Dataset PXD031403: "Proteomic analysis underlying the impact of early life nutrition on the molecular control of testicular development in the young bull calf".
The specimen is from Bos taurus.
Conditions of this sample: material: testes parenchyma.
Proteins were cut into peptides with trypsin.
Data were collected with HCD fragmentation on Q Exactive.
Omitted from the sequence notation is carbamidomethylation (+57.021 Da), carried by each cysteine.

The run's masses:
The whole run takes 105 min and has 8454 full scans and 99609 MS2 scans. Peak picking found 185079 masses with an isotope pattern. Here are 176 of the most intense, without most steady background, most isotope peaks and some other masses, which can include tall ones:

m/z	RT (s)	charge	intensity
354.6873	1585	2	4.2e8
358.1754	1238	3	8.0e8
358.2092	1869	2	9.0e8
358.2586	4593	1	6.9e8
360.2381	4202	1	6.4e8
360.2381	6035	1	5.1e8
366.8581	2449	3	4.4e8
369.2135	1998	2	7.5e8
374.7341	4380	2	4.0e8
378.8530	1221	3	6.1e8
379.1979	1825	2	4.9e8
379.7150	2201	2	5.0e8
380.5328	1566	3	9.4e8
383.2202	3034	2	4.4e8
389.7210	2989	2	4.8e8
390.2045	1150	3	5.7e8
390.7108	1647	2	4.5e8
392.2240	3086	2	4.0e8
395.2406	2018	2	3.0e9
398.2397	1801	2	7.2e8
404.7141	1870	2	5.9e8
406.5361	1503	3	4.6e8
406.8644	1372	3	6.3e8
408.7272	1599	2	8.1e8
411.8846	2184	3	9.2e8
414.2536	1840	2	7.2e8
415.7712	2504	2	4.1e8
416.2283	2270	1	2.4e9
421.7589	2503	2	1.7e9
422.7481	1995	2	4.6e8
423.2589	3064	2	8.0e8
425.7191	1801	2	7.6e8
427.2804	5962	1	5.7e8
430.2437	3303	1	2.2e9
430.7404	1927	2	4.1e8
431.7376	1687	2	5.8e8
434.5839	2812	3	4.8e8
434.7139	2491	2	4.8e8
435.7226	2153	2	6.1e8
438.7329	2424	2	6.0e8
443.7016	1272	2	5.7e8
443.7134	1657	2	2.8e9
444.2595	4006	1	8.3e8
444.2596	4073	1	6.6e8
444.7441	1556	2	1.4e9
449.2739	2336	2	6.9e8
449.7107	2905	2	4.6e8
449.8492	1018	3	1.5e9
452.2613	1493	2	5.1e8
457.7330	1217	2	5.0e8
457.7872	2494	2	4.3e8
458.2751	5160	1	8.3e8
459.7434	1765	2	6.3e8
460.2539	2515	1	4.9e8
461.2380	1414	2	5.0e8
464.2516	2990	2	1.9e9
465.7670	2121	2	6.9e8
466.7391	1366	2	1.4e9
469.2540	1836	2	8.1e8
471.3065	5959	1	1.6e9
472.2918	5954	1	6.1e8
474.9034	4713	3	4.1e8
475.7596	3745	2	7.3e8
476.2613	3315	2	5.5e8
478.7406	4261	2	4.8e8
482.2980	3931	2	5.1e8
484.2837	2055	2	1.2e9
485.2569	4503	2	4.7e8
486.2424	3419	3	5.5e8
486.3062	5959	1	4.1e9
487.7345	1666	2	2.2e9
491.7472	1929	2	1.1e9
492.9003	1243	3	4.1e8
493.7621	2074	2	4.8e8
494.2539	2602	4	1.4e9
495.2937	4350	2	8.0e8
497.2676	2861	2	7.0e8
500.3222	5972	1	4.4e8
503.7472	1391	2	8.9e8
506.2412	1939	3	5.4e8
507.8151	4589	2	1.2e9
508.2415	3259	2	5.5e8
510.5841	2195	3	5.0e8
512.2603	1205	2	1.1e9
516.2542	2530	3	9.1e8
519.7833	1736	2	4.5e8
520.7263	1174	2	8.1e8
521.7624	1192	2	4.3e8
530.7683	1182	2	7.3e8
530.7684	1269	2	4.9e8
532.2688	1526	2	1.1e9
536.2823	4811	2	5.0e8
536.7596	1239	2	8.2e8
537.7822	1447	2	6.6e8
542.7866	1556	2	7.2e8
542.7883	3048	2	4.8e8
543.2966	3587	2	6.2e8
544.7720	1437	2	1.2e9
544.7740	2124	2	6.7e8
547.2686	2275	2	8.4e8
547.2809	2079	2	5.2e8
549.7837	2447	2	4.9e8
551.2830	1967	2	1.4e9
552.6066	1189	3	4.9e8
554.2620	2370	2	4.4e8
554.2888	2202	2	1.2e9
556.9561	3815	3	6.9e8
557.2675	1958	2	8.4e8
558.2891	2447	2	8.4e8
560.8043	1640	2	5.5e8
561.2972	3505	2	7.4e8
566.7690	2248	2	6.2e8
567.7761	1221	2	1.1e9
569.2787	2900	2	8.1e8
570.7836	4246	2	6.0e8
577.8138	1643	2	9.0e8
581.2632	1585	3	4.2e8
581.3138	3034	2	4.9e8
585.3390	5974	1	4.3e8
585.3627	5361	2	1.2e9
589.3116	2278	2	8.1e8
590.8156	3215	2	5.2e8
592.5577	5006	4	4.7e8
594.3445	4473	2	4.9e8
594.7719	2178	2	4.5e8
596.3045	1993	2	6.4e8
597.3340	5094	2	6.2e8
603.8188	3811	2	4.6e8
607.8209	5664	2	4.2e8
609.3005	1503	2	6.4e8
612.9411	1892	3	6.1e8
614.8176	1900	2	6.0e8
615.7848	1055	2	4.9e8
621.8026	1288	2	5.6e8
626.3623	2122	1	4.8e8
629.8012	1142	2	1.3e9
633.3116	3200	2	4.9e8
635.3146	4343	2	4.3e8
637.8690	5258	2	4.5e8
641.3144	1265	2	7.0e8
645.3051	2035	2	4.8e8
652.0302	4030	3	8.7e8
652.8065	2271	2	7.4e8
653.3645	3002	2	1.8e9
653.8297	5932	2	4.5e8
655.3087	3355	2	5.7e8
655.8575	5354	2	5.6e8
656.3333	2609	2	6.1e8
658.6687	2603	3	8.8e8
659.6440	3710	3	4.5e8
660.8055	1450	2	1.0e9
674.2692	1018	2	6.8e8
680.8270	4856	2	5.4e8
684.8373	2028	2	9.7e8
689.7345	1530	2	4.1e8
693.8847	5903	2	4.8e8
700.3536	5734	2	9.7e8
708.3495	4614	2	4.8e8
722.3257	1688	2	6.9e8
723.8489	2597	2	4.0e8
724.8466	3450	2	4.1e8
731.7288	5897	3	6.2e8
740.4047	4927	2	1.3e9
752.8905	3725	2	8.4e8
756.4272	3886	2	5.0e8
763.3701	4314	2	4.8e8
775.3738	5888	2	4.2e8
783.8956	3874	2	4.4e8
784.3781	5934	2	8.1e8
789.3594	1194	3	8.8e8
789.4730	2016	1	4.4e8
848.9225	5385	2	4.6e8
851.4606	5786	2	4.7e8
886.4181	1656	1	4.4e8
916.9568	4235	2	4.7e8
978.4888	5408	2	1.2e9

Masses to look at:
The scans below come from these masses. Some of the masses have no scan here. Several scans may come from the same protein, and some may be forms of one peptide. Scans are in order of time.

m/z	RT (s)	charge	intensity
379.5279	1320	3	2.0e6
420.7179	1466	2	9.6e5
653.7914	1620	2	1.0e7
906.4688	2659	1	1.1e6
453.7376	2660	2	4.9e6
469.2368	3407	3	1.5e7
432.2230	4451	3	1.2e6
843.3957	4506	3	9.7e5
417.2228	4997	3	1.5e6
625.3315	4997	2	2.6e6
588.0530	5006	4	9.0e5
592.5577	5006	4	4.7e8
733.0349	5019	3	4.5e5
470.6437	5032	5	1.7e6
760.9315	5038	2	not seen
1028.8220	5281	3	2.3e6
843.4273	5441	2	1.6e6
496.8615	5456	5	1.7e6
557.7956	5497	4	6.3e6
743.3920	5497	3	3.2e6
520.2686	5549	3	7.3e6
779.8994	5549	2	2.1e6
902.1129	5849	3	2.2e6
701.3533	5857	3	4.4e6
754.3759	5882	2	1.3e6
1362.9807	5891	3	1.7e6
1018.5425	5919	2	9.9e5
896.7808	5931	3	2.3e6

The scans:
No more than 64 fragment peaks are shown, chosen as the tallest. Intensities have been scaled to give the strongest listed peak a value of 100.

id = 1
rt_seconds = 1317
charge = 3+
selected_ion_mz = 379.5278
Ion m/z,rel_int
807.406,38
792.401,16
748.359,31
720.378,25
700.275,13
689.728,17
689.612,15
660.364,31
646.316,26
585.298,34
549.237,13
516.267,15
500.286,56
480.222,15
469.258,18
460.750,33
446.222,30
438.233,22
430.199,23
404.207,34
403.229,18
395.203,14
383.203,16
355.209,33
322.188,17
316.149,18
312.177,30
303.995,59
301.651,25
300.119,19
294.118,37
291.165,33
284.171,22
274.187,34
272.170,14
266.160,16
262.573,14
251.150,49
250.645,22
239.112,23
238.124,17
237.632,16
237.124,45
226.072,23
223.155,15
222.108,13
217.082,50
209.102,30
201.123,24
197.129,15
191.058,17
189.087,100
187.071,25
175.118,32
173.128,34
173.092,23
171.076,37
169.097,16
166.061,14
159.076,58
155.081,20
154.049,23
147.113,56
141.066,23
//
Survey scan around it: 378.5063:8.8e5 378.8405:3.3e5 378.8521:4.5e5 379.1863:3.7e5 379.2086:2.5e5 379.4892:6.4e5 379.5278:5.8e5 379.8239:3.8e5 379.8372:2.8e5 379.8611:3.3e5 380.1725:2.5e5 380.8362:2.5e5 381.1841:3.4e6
Putative peptide: SELSDLHAHK
Conf.: 99%
Peak identities:
147.113,y1+
189.087,a2+
217.082,b2+
238.124,y4-NH3++
266.160,y2-H2O+
284.171,y2+
316.149,internal LSD
322.188,internal LHA
355.209,y3+
395.203,y7-H2O++
404.207,y7++
460.750,y8++
516.267,y9-H2O++
720.378,y6+
807.406,y7+

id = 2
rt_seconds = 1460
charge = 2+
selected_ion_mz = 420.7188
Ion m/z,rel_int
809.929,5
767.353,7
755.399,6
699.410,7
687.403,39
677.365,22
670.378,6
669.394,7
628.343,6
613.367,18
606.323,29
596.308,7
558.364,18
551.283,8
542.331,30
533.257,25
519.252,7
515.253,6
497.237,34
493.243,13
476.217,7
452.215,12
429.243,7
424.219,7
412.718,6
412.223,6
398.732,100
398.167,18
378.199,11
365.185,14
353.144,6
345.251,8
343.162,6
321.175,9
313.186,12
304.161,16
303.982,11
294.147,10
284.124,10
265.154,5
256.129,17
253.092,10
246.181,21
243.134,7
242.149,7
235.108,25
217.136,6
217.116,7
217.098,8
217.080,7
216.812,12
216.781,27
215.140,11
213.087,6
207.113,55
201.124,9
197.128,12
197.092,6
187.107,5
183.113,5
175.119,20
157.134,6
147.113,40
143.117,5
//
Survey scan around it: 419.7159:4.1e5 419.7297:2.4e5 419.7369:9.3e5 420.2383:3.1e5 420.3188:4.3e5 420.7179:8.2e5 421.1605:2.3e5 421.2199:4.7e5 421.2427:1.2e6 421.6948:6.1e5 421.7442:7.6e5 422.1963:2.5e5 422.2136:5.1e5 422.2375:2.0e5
Putative peptide: YALQAM[Oxidation]K
Conf.: 99%
Peak identities:
147.113,y1+
207.113,a2+
217.098,b2-H2O+
235.108,b2+
294.147,y2+
313.186,internal ALQ
365.185,y3+
429.243,y4-CH4SO+
476.217,y4-NH3+
493.243,y4+
542.331,y5-CH4SO+
606.323,y5+
613.367,y6-CH4SO+
677.365,y6+

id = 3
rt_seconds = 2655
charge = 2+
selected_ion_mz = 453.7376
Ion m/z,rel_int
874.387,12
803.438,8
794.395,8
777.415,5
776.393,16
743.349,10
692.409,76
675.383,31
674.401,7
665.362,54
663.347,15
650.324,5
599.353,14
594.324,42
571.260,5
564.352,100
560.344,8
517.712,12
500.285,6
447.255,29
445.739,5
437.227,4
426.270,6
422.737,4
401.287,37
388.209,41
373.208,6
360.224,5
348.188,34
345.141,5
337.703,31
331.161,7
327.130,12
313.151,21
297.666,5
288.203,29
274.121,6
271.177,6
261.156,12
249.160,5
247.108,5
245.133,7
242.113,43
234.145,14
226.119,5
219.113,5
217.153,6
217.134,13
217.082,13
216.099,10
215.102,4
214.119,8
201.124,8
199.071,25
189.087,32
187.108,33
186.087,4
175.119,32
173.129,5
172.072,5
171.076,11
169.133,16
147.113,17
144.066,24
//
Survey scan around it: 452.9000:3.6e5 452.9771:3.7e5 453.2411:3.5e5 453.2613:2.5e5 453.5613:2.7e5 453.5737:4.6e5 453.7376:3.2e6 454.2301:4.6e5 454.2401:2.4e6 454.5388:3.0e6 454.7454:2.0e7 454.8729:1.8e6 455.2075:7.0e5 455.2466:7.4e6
Putative peptide: [Acetyl]-AQAFVNSK
Conf.: 99%
Peak identities:
147.113,y1+
214.119,a2+
234.145,y2+
242.113,b2+
297.666,y5++
313.151,b3+
331.161,y3-NH3+
348.188,y3+
388.209,y7-H2O++
447.255,y4+
594.324,y5+
665.362,y6+
776.393,y7-NH3+

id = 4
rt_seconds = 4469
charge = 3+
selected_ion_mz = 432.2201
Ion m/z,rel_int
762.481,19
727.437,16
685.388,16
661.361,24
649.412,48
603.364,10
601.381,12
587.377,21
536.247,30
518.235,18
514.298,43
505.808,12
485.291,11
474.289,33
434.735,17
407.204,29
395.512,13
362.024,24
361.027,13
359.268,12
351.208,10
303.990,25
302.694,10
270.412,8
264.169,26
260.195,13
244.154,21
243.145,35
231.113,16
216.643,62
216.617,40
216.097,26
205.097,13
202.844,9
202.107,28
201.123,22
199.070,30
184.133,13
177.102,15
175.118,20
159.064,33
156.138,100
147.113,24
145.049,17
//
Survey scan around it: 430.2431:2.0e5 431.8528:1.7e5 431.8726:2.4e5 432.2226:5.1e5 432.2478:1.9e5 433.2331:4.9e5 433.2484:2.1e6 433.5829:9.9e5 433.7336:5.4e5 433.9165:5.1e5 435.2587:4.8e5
Putative peptide: none found

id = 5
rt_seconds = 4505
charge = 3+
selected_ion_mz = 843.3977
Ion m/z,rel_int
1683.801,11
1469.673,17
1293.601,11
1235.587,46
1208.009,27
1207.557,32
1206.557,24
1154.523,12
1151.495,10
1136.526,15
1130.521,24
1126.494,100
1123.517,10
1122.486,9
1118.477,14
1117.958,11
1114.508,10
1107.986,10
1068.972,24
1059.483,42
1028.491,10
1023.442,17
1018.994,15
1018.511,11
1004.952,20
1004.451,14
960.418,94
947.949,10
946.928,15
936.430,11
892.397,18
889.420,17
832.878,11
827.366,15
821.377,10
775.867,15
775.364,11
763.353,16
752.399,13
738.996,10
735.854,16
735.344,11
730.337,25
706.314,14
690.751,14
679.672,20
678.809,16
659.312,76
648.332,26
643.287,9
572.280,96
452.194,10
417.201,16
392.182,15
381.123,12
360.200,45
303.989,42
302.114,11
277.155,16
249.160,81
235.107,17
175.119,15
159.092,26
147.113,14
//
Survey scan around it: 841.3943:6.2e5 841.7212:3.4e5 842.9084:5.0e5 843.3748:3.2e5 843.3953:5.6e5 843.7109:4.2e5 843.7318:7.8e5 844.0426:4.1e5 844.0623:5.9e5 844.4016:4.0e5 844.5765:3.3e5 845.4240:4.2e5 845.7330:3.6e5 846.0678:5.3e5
Putative peptide: LSTDLPGHADEVYAVDWSPDGQR
Conf.: 99%
Peak identities:
159.092,immonium W
175.119,y1+
360.200,y3+
417.201,b4+
572.280,y5+
659.312,y6+
735.344,b14++
775.867,b15-H2O++
827.366,y7-H2O+
960.418,y8+
1059.483,y9+
1130.521,y10+
1136.526,b11+
1235.587,b12+
1293.601,y11+
1469.673,b14+
1683.801,b16+
Another precursor seems to contribute: LYDEDDLDRLEQMEDSEGTVR (3+), giving b2+ 277.155, b3+ 392.182, y6+ 648.332, y8+ 892.397, y9+ 1023.442, y10+ 1151.495

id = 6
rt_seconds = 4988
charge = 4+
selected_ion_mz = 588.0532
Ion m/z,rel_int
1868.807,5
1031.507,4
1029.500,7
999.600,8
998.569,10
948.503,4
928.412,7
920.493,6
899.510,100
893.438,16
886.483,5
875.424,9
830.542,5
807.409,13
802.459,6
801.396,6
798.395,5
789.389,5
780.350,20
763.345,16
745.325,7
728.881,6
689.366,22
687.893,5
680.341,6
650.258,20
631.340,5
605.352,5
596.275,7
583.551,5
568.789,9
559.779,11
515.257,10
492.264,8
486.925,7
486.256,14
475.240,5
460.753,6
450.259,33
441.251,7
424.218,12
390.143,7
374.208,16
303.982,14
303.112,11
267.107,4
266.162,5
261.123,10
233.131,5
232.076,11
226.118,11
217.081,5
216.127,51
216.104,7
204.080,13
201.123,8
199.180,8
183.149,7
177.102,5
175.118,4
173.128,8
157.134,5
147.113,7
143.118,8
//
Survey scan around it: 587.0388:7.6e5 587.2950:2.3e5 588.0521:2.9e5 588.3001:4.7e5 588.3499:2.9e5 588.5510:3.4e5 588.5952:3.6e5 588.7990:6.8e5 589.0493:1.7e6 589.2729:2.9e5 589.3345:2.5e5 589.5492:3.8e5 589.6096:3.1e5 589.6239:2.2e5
Putative peptide: no peptide assigned

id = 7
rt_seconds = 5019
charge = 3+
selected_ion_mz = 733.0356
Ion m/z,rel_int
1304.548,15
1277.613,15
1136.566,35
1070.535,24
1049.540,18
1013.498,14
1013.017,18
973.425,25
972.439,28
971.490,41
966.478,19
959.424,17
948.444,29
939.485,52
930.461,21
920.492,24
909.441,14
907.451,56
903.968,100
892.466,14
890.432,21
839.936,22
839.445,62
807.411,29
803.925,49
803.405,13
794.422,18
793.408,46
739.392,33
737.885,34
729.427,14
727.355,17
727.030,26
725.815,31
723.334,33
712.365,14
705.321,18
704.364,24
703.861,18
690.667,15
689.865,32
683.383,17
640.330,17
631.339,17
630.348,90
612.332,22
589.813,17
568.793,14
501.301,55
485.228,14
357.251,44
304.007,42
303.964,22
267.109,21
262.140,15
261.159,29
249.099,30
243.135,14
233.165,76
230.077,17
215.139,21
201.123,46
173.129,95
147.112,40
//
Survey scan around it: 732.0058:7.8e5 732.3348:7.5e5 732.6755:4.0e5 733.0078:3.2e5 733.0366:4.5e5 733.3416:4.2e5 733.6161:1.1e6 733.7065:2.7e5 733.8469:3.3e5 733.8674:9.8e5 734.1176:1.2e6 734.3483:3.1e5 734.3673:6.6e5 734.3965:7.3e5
Relative to scan 1, the neutral mass is about 1060.52 Da heavier. The peaks in common include scan 1's y1+ and y7+. Shifted by that mass: scan 1's b2+ to 1277.613 (b12+ here).
Putative peptide: EHLDDLPGALSELSDLHAHK
Conf.: 99%
Peak identities:
147.112,y1+
249.099,b2-H2O+
267.109,b2+
568.793,y10++
705.321,b6-H2O+
723.334,b6+
727.030,parent-H2O+++
727.355,parent-NH3+++
737.885,y14++
794.422,y15++
807.411,y7+
909.441,y17++
920.492,y8+
948.444,b9+
1049.540,y9+
1136.566,y10+
1277.613,b12+

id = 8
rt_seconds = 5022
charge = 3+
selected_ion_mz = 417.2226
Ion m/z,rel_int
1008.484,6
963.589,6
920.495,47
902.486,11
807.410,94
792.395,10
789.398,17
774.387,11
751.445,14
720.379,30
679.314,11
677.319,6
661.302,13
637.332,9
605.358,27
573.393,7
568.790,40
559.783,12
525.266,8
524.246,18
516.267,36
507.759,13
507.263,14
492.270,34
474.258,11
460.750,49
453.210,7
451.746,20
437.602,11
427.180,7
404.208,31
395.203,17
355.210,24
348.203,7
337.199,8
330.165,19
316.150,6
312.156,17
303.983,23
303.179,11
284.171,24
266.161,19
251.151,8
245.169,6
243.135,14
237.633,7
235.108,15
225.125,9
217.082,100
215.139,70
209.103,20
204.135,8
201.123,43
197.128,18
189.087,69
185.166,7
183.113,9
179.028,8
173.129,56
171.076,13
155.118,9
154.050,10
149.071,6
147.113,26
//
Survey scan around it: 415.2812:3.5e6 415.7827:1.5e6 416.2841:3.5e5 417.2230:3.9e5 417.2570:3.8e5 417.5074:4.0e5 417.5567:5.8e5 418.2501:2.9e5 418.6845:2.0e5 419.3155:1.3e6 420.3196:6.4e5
Compared with scan 1, this peptide measures about 113.08 Da heavier. Recurring here: that scan's y1+, y2+, y3+, y6+, y7+, y7++ and y8++. Moved by the same mass: that scan's b2+ to 330.165 (b3+ here).
Putative peptide: LSELSDLHAHK
Conf.: 99%
Peak identities:
147.113,y1+
173.129,a2+
183.113,b2-H2O+
189.087,internal SE-CO
201.123,b2+
209.103,internal HA
215.139,internal EL-CO
217.082,internal SE
225.125,internal EL-H2O
243.135,internal EL
251.151,internal LH
266.161,y2-H2O+
284.171,y2+
303.179,y5++
312.156,b3-H2O+
316.150,internal LSD
330.165,b3+
337.199,y3-H2O+
355.210,y3+
395.203,y7-H2O++
404.208,y7++
451.746,y8-H2O++
453.210,internal SDLH
460.750,y8++
474.258,y4-H2O+
492.270,y4+
516.267,y9-H2O++
559.783,y10-H2O++
568.790,y10++
605.358,y5+
720.379,y6+
789.398,y7-H2O+
807.410,y7+
902.486,y8-H2O+
920.495,y8+

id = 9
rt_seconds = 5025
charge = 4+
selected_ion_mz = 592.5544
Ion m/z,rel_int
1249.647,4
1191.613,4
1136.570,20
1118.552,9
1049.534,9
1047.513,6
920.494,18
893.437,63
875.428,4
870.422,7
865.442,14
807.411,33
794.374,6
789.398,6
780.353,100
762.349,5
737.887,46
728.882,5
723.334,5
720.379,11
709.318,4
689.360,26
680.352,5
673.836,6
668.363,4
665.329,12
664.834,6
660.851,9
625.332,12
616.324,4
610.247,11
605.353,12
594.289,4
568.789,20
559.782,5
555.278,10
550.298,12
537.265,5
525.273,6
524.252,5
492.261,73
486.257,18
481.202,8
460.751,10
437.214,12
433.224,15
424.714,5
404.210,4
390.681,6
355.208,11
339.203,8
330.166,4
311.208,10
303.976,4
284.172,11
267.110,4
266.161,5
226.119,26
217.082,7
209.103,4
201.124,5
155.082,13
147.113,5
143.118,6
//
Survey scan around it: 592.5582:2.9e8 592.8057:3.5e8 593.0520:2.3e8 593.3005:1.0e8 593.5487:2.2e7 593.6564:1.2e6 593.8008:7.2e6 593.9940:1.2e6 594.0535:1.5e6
Against scan 7, the neutral mass is about 170.10 Da heavier. The peaks in common include scan 7's y1+, y7+, y8+, y9+, y10+, y10++ and y14++. Shifted by that mass: that scan's b2+ to 437.214 (b4+ here), b6+ to 893.437 (b8+ here), b9+ to 1118.552 (b11+ here).
Putative peptide: AVEHLDDLPGALSELSDLHAHK
Conf.: 99%
Peak identities:
143.118,a2+
147.113,y1+
155.082,internal PG
201.124,internal LS
209.103,internal HA
217.082,internal SE
226.119,internal PGA
266.161,y2-H2O+
267.110,internal EH
284.172,y2+
330.166,internal LSE
339.203,internal LPGA
355.208,y3+
390.681,b7++
404.210,y7++
437.214,b4+
460.751,y8++
481.202,internal HLDD
525.273,y9++
550.298,b5+
555.278,internal PGALSE
559.782,b11++
568.789,y10++
605.353,y5+
616.324,b12++
625.332,y11++
660.851,y12++
665.329,b6+
680.352,y13-H2O++
689.360,y13++
720.379,y6+
728.882,y14-H2O++
737.887,y14++
762.349,b7-H2O+
780.353,b7+
789.398,y7-H2O+
807.411,y7+
865.442,a8+
875.428,b8-H2O+
893.437,b8+
920.494,y8+
1047.513,b10+
1049.534,y9+
1118.552,b11+
1136.570,y10+
1249.647,y11+

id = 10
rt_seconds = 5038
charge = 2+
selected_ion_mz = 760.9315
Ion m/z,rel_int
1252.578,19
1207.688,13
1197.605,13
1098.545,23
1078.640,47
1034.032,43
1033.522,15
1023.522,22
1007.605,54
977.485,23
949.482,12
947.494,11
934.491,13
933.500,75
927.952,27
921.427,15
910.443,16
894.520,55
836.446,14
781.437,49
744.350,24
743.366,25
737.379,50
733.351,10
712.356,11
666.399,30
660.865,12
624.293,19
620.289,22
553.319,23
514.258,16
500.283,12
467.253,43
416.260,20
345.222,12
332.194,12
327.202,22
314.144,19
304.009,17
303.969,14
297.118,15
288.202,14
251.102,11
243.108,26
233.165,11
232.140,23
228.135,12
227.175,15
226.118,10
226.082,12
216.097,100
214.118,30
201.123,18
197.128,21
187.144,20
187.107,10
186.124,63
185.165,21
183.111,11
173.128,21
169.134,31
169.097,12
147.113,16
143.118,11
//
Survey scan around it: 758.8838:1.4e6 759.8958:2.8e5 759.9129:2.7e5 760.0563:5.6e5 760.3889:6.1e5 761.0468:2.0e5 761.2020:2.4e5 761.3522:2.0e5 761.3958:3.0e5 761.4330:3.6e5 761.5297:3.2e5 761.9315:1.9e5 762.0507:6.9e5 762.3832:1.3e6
Putative peptide: SLNQALLDLHALGR
Conf.: 99%
Peak identities:
173.128,a2+
183.111,b2-H2O+
201.123,b2+
232.140,y2+
314.144,internal NQA
345.222,y3+
416.260,y4+
514.258,b5+
553.319,y5+
660.865,y12++
666.399,y6+
781.437,y7+
894.520,y8+
1007.605,y9+
1078.640,y10+

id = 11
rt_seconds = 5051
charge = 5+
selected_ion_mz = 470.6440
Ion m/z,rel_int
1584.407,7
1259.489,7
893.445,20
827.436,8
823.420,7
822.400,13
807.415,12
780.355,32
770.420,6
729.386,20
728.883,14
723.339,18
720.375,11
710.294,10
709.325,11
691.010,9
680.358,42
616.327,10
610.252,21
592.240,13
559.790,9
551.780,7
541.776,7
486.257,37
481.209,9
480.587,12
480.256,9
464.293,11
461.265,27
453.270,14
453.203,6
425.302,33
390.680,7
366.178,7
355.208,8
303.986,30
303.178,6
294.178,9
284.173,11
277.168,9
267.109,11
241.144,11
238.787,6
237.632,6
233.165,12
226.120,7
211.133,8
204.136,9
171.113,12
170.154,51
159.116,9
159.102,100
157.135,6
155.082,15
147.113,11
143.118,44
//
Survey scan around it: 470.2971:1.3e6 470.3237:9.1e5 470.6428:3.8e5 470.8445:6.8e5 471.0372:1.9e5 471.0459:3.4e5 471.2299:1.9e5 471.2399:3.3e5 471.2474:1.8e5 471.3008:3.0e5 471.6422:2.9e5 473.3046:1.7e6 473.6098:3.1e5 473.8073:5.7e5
Putative peptide: AVEHLDDLPGALSE[Dehydrated]LSDLHAHK
Conf.: 45%
Could also be: AVEHLDDLPGALS[Dehydrated]ELSDLHAHK - 45%; something else - 10%
Peak identities (top candidate):
143.118,a2+
147.113,y1+
171.113,b2+
226.120,internal PGA
284.173,y2+
303.178,y5++
355.208,y3+
366.178,internal VEH
390.680,b7++
481.209,internal HLDD
486.257,y14+++
559.790,y10++
616.327,b12++
680.358,y13++
720.375,y6+
728.883,y14++
729.386,y14++ M+1
780.355,b7+
807.415,y7+
893.445,b8+

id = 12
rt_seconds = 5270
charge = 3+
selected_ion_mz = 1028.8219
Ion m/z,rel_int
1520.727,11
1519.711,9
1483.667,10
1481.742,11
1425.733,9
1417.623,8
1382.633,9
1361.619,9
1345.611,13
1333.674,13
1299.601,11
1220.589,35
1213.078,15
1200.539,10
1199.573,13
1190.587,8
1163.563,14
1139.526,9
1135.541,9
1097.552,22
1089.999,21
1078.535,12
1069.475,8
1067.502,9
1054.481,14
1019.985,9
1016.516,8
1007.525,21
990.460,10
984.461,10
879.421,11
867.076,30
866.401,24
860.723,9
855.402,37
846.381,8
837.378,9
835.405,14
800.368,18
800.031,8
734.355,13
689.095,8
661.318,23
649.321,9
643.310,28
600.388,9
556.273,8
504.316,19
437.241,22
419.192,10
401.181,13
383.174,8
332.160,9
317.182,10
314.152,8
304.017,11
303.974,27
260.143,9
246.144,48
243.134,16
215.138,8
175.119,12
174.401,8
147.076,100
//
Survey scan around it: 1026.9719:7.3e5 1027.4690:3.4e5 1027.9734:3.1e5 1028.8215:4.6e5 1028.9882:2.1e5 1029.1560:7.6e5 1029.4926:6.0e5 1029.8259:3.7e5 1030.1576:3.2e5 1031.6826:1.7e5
Putative peptide: IEPFSSPPELPDVMKPQDSGSSANEQAVQ
Conf.: 90%
Peak identities:
147.076,y1+
215.138,a2+
243.134,b2+
246.144,y2+
314.152,internal PFS-H2O
317.182,y3+
332.160,internal PFS
419.192,internal PFSS
437.241,internal PPEL
556.273,b5-H2O+
643.310,b6-H2O+
649.321,internal PPELPD
661.318,b6+
984.461,b9+
990.460,y10+
1067.502,b20-H2O++
1097.552,b10+
1299.601,y25++
1417.623,y14+

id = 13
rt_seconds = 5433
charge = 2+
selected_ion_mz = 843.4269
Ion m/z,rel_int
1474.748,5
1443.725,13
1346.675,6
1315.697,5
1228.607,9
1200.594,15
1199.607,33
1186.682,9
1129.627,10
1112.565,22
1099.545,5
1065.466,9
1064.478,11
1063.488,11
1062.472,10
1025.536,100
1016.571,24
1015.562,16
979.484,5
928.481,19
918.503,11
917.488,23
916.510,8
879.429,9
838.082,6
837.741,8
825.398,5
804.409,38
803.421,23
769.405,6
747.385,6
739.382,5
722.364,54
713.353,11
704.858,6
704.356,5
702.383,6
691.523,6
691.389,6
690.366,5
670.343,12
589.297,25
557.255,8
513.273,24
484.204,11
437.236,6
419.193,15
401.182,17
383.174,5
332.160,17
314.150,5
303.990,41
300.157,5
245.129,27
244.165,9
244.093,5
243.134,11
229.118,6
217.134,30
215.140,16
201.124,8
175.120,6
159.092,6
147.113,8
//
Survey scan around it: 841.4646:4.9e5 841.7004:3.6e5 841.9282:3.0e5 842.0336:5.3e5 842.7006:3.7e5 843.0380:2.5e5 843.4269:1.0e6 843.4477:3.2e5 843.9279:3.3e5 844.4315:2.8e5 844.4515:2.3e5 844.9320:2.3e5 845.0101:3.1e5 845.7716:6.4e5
Putative peptide: IEPFSSPPELPDVMK
Conf.: 99%
Peak identities:
147.113,y1+
215.140,a2+
243.134,b2+
314.150,internal PFS-H2O
332.160,internal PFS
419.193,internal PFSS
437.236,internal PPEL
513.273,y9++
589.297,y5+
702.383,y6+
713.353,y13-H2O++
722.364,y13++
928.481,y8+
1025.536,y9+
1112.565,y10+
1199.607,y11+
1346.675,y12+
1443.725,y13+

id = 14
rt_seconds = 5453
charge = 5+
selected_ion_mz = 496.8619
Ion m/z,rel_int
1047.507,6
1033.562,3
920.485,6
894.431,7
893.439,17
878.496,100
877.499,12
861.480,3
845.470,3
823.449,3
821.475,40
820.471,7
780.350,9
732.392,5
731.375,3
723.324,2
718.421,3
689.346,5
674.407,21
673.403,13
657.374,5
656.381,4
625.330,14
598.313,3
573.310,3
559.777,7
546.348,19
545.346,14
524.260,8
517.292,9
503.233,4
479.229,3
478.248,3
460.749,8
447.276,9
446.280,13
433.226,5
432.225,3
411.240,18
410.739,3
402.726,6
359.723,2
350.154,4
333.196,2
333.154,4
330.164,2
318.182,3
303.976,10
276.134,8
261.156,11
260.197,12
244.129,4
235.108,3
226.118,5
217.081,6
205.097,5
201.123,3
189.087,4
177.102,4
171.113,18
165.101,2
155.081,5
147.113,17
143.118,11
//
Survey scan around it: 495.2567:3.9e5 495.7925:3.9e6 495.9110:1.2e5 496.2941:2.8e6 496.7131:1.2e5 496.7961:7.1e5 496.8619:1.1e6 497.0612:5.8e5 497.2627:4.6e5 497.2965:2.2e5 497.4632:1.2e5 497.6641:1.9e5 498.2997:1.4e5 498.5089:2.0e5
Against scan 9, the neutral mass is about 113.08 Da heavier. Shared peaks include scan 9's b7+, b8+, b10+ and b11++. Moved by the same mass, divided by the ion's charge: that scan's y1+ to 260.197 (y2+ here), y7+ to 920.485 (y8+ here), y7++ to 460.749 (y8++ here), y8+ to 1033.562 (y9+ here), y8++ to 517.292 (y9++ here).
Putative peptide: AVEHLDDLPGALSELSDLHAHKL
Conf.: 90%
Peak identities:
143.118,a2+
171.113,b2+
226.118,internal PGA
260.197,y2+
330.164,internal LSE
359.723,y6++
460.749,y8++
517.292,y9++
524.260,b10++
559.777,b11++
573.310,y10-NH3++
625.330,y11++
780.350,b7+
893.439,b8+
920.485,y8+
1033.562,y9+
1047.507,b10+

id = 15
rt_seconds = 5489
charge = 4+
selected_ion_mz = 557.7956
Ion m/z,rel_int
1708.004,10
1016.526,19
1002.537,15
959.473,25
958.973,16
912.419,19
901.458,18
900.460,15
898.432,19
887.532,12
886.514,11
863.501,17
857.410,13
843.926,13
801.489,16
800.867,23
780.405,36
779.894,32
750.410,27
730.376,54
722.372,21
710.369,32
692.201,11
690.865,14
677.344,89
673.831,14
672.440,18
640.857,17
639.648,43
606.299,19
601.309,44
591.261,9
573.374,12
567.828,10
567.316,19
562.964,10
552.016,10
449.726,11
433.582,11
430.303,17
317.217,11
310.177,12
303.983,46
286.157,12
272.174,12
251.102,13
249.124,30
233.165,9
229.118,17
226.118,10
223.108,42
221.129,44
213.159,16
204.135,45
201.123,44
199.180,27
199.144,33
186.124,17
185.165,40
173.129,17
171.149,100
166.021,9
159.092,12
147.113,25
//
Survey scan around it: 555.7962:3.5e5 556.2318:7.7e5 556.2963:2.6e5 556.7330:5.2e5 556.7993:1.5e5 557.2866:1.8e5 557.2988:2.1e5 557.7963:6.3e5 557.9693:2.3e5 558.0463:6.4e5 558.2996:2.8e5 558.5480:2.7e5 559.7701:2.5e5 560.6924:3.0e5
Putative peptide: VVLDDKDYFLFRDGDILGK
Conf.: 99%
Peak identities:
147.113,y1+
171.149,a2+
186.124,y2-H2O+
199.144,b2+
204.135,y2+
317.217,y3+
430.303,y4+
562.964,y14+++
567.316,y10++
601.309,y15+++
639.648,y16+++
640.857,y11++
677.344,y17+++
710.369,y18+++
779.894,y13++
901.458,y15++
958.973,y16++
959.473,y16++ M+1
1002.537,y9-H2O+

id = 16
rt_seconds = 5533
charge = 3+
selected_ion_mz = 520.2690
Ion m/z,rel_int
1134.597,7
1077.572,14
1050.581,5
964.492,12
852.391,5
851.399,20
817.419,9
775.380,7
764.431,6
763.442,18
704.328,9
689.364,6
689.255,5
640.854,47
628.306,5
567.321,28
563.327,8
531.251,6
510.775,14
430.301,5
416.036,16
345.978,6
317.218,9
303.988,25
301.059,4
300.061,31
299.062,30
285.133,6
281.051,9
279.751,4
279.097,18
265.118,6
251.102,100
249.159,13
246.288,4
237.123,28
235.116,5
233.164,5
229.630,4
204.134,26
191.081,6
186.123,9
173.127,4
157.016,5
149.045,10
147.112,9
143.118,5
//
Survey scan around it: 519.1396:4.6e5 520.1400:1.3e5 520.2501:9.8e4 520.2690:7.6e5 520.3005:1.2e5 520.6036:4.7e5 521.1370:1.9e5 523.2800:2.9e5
Against scan 15, the neutral mass is about 669.37 Da lighter. Recurring here: scan 15's y1+, y2+, y3+, y4+, y10++ and y11++.
Putative peptide: DYFLFRDGDILGK
Conf.: 99%
Peak identities:
147.112,y1+
186.123,y2-H2O+
204.134,y2+
251.102,a2+
279.097,b2+
317.218,y3+
430.301,y4+
510.775,y9++
567.321,y10++
640.854,y11++

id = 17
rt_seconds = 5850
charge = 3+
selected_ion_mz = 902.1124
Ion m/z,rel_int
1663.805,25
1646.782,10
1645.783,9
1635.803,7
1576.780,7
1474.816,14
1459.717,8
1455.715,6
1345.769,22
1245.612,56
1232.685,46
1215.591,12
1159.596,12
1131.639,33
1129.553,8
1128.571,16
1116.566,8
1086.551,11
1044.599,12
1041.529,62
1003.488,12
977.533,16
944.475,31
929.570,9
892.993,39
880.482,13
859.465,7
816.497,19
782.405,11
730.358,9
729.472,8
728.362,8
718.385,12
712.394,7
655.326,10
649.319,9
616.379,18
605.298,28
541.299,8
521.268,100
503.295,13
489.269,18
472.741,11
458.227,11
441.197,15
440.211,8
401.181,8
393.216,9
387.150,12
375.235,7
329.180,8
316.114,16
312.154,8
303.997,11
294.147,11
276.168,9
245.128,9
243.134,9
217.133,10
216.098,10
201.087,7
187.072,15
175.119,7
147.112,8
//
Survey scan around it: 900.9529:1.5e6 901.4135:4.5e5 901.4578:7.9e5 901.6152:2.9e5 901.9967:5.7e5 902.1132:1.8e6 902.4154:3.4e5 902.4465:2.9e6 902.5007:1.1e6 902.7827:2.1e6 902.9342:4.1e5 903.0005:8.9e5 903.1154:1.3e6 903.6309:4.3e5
Putative peptide: ADEAFEALRIEPFSSPPELPDVM[Oxidation]K
Conf.: 99%
Peak identities:
147.112,y1+
187.072,b2+
201.087,internal EA
217.133,internal PF-CO
243.134,internal IE
245.128,internal PF
294.147,y2+
312.154,internal PDV
316.114,b3+
387.150,b4+
393.216,y3+
472.741,y8++
489.269,y9-CH4SO++
521.268,y9++
541.299,y5-CH4SO+
605.298,y5+
649.319,internal PPELPD
718.385,y6+
730.358,y13++
880.482,y8-CH4SO+
944.475,y8+
977.533,y9-CH4SO+
1003.488,b9+
1041.529,y9+
1116.566,b10+
1128.571,y10+
1159.596,y20++
1215.591,y11+
1245.612,b11+
1459.717,y13+
1576.780,b14+
1635.803,a15+
1645.783,b15-H2O+
1646.782,b15-NH3+
1663.805,b15+

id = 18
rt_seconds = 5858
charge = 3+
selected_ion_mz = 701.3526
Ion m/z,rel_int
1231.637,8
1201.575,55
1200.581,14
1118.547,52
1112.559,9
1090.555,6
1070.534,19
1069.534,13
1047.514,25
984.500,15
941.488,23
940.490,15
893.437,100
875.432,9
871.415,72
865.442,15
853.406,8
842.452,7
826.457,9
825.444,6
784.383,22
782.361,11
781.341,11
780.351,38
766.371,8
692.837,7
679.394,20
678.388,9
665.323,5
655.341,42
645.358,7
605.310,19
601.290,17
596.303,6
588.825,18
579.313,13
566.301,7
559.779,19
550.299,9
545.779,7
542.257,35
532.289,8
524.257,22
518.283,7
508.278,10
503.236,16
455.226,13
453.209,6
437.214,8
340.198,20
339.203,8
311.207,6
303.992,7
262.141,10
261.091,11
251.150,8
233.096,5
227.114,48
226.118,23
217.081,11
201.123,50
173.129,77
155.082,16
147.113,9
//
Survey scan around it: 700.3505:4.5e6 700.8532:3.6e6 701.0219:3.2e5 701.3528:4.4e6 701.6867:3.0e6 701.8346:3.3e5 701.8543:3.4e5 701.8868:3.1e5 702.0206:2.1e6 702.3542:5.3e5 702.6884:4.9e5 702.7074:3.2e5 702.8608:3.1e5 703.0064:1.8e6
Against scan 9, the neutral mass is about 265.15 Da lighter. Recurring here: scan 9's b4+, b5+, b6+, b7+, b8+, b10+, b11+ and b11++. Moved by the same mass: that scan's y5+ to 340.198 (y3+ here), y6+ to 455.226 (y4+ here), y7+ to 542.257 (y5+ here), y8+ to 655.341 (y6+ here), y9+ to 784.383 (y7+ here).
Putative peptide: AVEHLDDLPGALSELSDLHA
Conf.: 99%
Peak identities:
155.082,internal PG
173.129,internal LS-CO
201.123,internal LS
217.081,internal SE
226.118,internal PGA
227.114,y2+
251.150,internal HL
339.203,internal LPGA
340.198,y3+
437.214,b4+
453.209,internal SDLH
455.226,y4+
524.257,b10++
532.289,b5-H2O+
542.257,y5+
550.299,b5+
559.779,b11++
596.303,y12-H2O++
605.310,y12++
655.341,y6+
665.323,b6+
766.371,y7-H2O+
780.351,b7+
784.383,y7+
853.406,y8-H2O+
865.442,a8+
871.415,y8+
875.432,b8-H2O+
893.437,b8+
984.500,y9+
1047.514,b10+
1090.555,a11+
1112.559,y11+
1118.547,b11+
1231.637,b12+

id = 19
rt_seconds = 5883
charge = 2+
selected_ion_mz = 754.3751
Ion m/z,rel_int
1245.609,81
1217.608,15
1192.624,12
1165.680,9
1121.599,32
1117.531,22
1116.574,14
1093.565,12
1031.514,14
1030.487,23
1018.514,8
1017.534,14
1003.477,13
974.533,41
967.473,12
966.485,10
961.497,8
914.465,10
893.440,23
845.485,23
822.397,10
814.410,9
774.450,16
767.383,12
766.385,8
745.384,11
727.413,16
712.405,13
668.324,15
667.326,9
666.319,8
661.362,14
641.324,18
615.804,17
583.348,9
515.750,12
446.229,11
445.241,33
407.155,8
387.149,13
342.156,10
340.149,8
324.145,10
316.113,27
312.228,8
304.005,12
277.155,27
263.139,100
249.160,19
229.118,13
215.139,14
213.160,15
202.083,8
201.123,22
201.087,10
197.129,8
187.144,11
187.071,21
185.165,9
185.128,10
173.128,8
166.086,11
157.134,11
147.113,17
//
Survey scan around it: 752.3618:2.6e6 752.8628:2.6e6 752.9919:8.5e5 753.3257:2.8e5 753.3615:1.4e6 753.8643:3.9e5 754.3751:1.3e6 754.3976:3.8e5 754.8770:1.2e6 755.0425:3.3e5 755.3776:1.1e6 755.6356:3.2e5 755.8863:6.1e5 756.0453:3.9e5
Against scan 17, the neutral mass is about 1196.58 Da lighter. Shared peaks include scan 17's b2+, b3+, b4+, b9+, b10+ and b11+. Moved by the same mass: scan 17's y13+ to 263.139 (y2+ here).
Putative peptide: ADEAFEALRIEPF
Conf.: 99%
Peak identities:
157.134,internal AL-CO
166.086,y1+
185.128,internal AL
187.071,b2+
201.087,internal EA
263.139,y2+
316.113,b3+
387.149,b4+
661.362,y5+
774.450,y6+
845.485,y7+
974.533,y8+
1003.477,b9+
1116.574,b10+
1121.599,y9+
1192.624,y10+
1217.608,a11+
1245.609,b11+

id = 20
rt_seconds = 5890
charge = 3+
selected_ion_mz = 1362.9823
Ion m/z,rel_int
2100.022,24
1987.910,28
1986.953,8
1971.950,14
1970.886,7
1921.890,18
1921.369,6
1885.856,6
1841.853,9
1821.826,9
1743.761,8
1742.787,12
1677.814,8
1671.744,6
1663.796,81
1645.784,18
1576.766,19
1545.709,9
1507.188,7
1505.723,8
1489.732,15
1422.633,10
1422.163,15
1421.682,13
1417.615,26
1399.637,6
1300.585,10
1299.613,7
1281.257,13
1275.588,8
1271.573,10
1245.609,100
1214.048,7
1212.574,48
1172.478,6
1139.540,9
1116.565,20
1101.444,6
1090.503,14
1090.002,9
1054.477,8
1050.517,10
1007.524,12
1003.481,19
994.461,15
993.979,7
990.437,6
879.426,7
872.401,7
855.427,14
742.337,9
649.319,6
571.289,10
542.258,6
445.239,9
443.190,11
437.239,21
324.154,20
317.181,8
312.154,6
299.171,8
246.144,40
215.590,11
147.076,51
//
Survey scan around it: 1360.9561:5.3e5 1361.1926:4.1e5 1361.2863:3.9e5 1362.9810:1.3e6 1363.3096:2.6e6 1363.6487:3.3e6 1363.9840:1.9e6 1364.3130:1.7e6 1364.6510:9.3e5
Relative to scan 12, the neutral mass is about 1002.48 Da heavier. The peaks in common include that scan's y1+, y2+, y3+, y14+ and y25++. Shifted by that mass: that scan's b2+ to 1245.609 (b11+ here), b6+ to 1663.796 (b15+ here), b9+ to 1986.953 (b18+ here), b10+ to 2100.022 (b19+ here).
Putative peptide: ADEAFEALRIEPFSSPPELPDVMKPQDSGSSANEQAVQ
Conf.: 90%
Peak identities:
147.076,y1+
246.144,y2+
299.171,y3-H2O+
312.154,internal PDV
317.181,y3+
324.154,internal PPE
437.239,internal PPEL
443.190,internal ANEQ
445.239,y4+
571.289,internal PDVMK
649.319,internal PPELPD
742.337,y7-NH3+
872.401,b16-NH3++
990.437,y10+
993.979,b18++
994.461,y19++
1003.481,b9+
1050.517,b19++
1116.565,b10+
1212.574,y23++
1245.609,b11+
1299.613,y25++
1417.615,y14+
1489.732,b13+
1505.723,b27++
1545.709,y15+
1576.766,b14+
1645.784,b15-H2O+
1663.796,b15+
1821.826,b34++
1885.856,b35++
1921.369,b36++
1970.886,y19-NH3+
1986.953,b18+
1987.910,y19+
2100.022,b19+

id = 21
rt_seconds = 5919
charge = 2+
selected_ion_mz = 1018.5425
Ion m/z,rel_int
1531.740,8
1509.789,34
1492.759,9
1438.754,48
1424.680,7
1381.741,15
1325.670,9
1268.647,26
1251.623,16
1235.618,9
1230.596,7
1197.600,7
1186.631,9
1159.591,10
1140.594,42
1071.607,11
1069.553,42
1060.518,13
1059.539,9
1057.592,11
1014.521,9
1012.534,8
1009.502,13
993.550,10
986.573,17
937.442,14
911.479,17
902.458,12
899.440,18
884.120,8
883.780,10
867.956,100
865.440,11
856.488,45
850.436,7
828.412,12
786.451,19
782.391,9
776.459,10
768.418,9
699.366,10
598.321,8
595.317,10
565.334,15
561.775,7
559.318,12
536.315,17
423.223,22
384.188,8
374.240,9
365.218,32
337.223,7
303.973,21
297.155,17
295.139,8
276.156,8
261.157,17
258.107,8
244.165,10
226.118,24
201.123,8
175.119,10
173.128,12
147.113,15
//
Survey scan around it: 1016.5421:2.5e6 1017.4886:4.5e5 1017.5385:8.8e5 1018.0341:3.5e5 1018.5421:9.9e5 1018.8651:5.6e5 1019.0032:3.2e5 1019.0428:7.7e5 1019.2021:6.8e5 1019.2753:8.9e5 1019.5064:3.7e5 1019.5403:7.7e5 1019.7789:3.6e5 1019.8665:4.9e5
Putative peptide: ITSPQAGLQAGLAEYLFEK
Conf.: 99%
Peak identities:
147.113,y1+
226.118,internal PQ
261.157,internal LF
276.156,y2+
297.155,internal PQA
384.188,internal SPQA
423.223,y3+
536.315,y4+
595.317,internal PQAGLQ
598.321,b6+
699.366,y5+
768.418,b8+
828.412,y6+
867.956,y16++
899.440,y7+
902.458,y17-H2O++
911.479,y17++
1012.534,y8+
1069.553,y9+
1140.594,y10+
1251.623,y11-NH3+
1268.647,y11+
1381.741,y12+
1438.754,y13+
1492.759,y14-NH3+
1509.789,y14+

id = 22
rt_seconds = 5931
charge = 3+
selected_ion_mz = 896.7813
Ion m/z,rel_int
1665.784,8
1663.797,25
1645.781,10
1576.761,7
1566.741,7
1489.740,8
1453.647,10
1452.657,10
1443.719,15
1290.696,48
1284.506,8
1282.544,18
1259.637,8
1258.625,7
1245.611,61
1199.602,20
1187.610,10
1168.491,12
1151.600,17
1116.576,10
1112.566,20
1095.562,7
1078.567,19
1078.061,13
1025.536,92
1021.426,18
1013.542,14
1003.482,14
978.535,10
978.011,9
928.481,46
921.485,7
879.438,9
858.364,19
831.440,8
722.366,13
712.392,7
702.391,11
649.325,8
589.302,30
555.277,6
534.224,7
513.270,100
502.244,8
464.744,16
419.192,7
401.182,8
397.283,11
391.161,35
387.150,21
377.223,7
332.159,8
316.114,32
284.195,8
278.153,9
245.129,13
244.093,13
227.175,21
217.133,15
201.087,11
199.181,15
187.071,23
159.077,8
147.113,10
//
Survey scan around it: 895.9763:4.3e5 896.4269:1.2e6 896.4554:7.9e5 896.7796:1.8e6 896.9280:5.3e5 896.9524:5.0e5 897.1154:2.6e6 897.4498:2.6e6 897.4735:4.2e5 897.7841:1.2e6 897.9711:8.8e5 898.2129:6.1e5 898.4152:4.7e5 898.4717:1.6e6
Compared with scan 17, the neutral mass is about 15.99 Da lighter. Shared peaks include that scan's b3+, b4+, b9+, b10+, b11+, b14+, b15+ and y1+. Shifted by that mass: scan 17's y2+ to 278.153, y3+ to 377.223, y5+ to 589.302, y6+ to 702.391, y8+ to 928.481.
Putative peptide: ADEAFEALRIEPFSSPPELPDVMK
Conf.: 99%
Peak identities:
147.113,y1+
159.077,a2+
187.071,b2+
201.087,internal EA
217.133,internal PF-CO
245.129,internal PF
278.153,y2+
316.114,b3+
332.159,internal PFS
377.223,y3+
387.150,b4+
419.192,internal AFEA
464.744,y8++
502.244,b9++
513.270,y9++
534.224,b5+
589.302,y5+
702.391,y6+
722.366,y13++
831.440,y7+
921.485,y16++
928.481,y8+
978.011,y17++
1003.482,b9+
1013.542,y18++
1025.536,y9+
1078.061,y19++
1078.567,y19++ M+1
1112.566,y10+
1116.576,b10+
1151.600,y20++
1199.602,y11+
1245.611,b11+
1443.719,y13+
1489.740,b13+
1576.761,b14+
1645.781,b15-H2O+
1663.797,b15+

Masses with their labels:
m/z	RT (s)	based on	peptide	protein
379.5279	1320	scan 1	SELSDLHAHK	HBA (or a close relative)
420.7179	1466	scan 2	YALQAM[Oxidation]K	DNAJC19
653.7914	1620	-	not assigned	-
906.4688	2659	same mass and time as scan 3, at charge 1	[Acetyl]-AQAFVNSK	GLRX
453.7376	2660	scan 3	[Acetyl]-AQAFVNSK	GLRX
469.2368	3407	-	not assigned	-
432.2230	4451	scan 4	not assigned	-
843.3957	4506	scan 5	LSTDLPGHADEVYAVDWSPDGQR	NLE1
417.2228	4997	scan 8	LSELSDLHAHK	HBA (or a close relative)
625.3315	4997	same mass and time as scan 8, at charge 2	LSELSDLHAHK	HBA (or a close relative)
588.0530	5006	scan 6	not assigned	-
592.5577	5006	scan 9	AVEHLDDLPGALSELSDLHAHK	HBA (or a close relative)
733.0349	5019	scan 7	EHLDDLPGALSELSDLHAHK	HBA (or a close relative)
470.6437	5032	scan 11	AVEHLDDLPGALSE[Dehydrated]LSDLHAHK (site uncertain)	HBA (or a close relative)
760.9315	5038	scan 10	SLNQALLDLHALGR	Ferritin (A0ABI0NQL6)
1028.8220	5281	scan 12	IEPFSSPPELPDVMKPQDSGSSANEQAVQ	TCEB2
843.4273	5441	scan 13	IEPFSSPPELPDVMK	TCEB2
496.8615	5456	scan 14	AVEHLDDLPGALSELSDLHAHKL	HBA (or a close relative)
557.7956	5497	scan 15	VVLDDKDYFLFRDGDILGK	HSPE1
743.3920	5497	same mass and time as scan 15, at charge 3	VVLDDKDYFLFRDGDILGK	HSPE1
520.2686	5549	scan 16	DYFLFRDGDILGK	HSPE1
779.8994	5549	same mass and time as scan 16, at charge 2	DYFLFRDGDILGK	HSPE1
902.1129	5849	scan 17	ADEAFEALRIEPFSSPPELPDVM[Oxidation]K	TCEB2
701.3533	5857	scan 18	AVEHLDDLPGALSELSDLHA	HBA (or a close relative)
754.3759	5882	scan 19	ADEAFEALRIEPF	TCEB2
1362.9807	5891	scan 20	ADEAFEALRIEPFSSPPELPDVMKPQDSGSSANEQAVQ	TCEB2
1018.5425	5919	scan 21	ITSPQAGLQAGLAEYLFEK	Ferritin (A0ABI0NQL6)
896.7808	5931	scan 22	ADEAFEALRIEPFSSPPELPDVMK	TCEB2

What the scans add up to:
- Scans 1, 7, 8, 9, 11, 14 and 18: 6 peptides of Hemoglobin subunit alpha (HBA, P01966). These scans cover residues 70-92 of its 142 residues.
- Scans 10 and 21: 2 peptides of Ferritin (LOC107132075, A0ABI0NQL6). These scans cover residues 163-176 and 212-230 of its 236 residues.
- Scans 12, 13, 17, 19, 20 and 22: 5 peptides of Elongin-B (TCEB2, Q3SZ32). These scans cover residues 81-118 of its 118 residues.
- Scans 15 and 16: 2 peptides of 10 kDa heat shock protein, mitochondrial (HSPE1, P61603). These scans cover residues 81-99 of its 102 residues.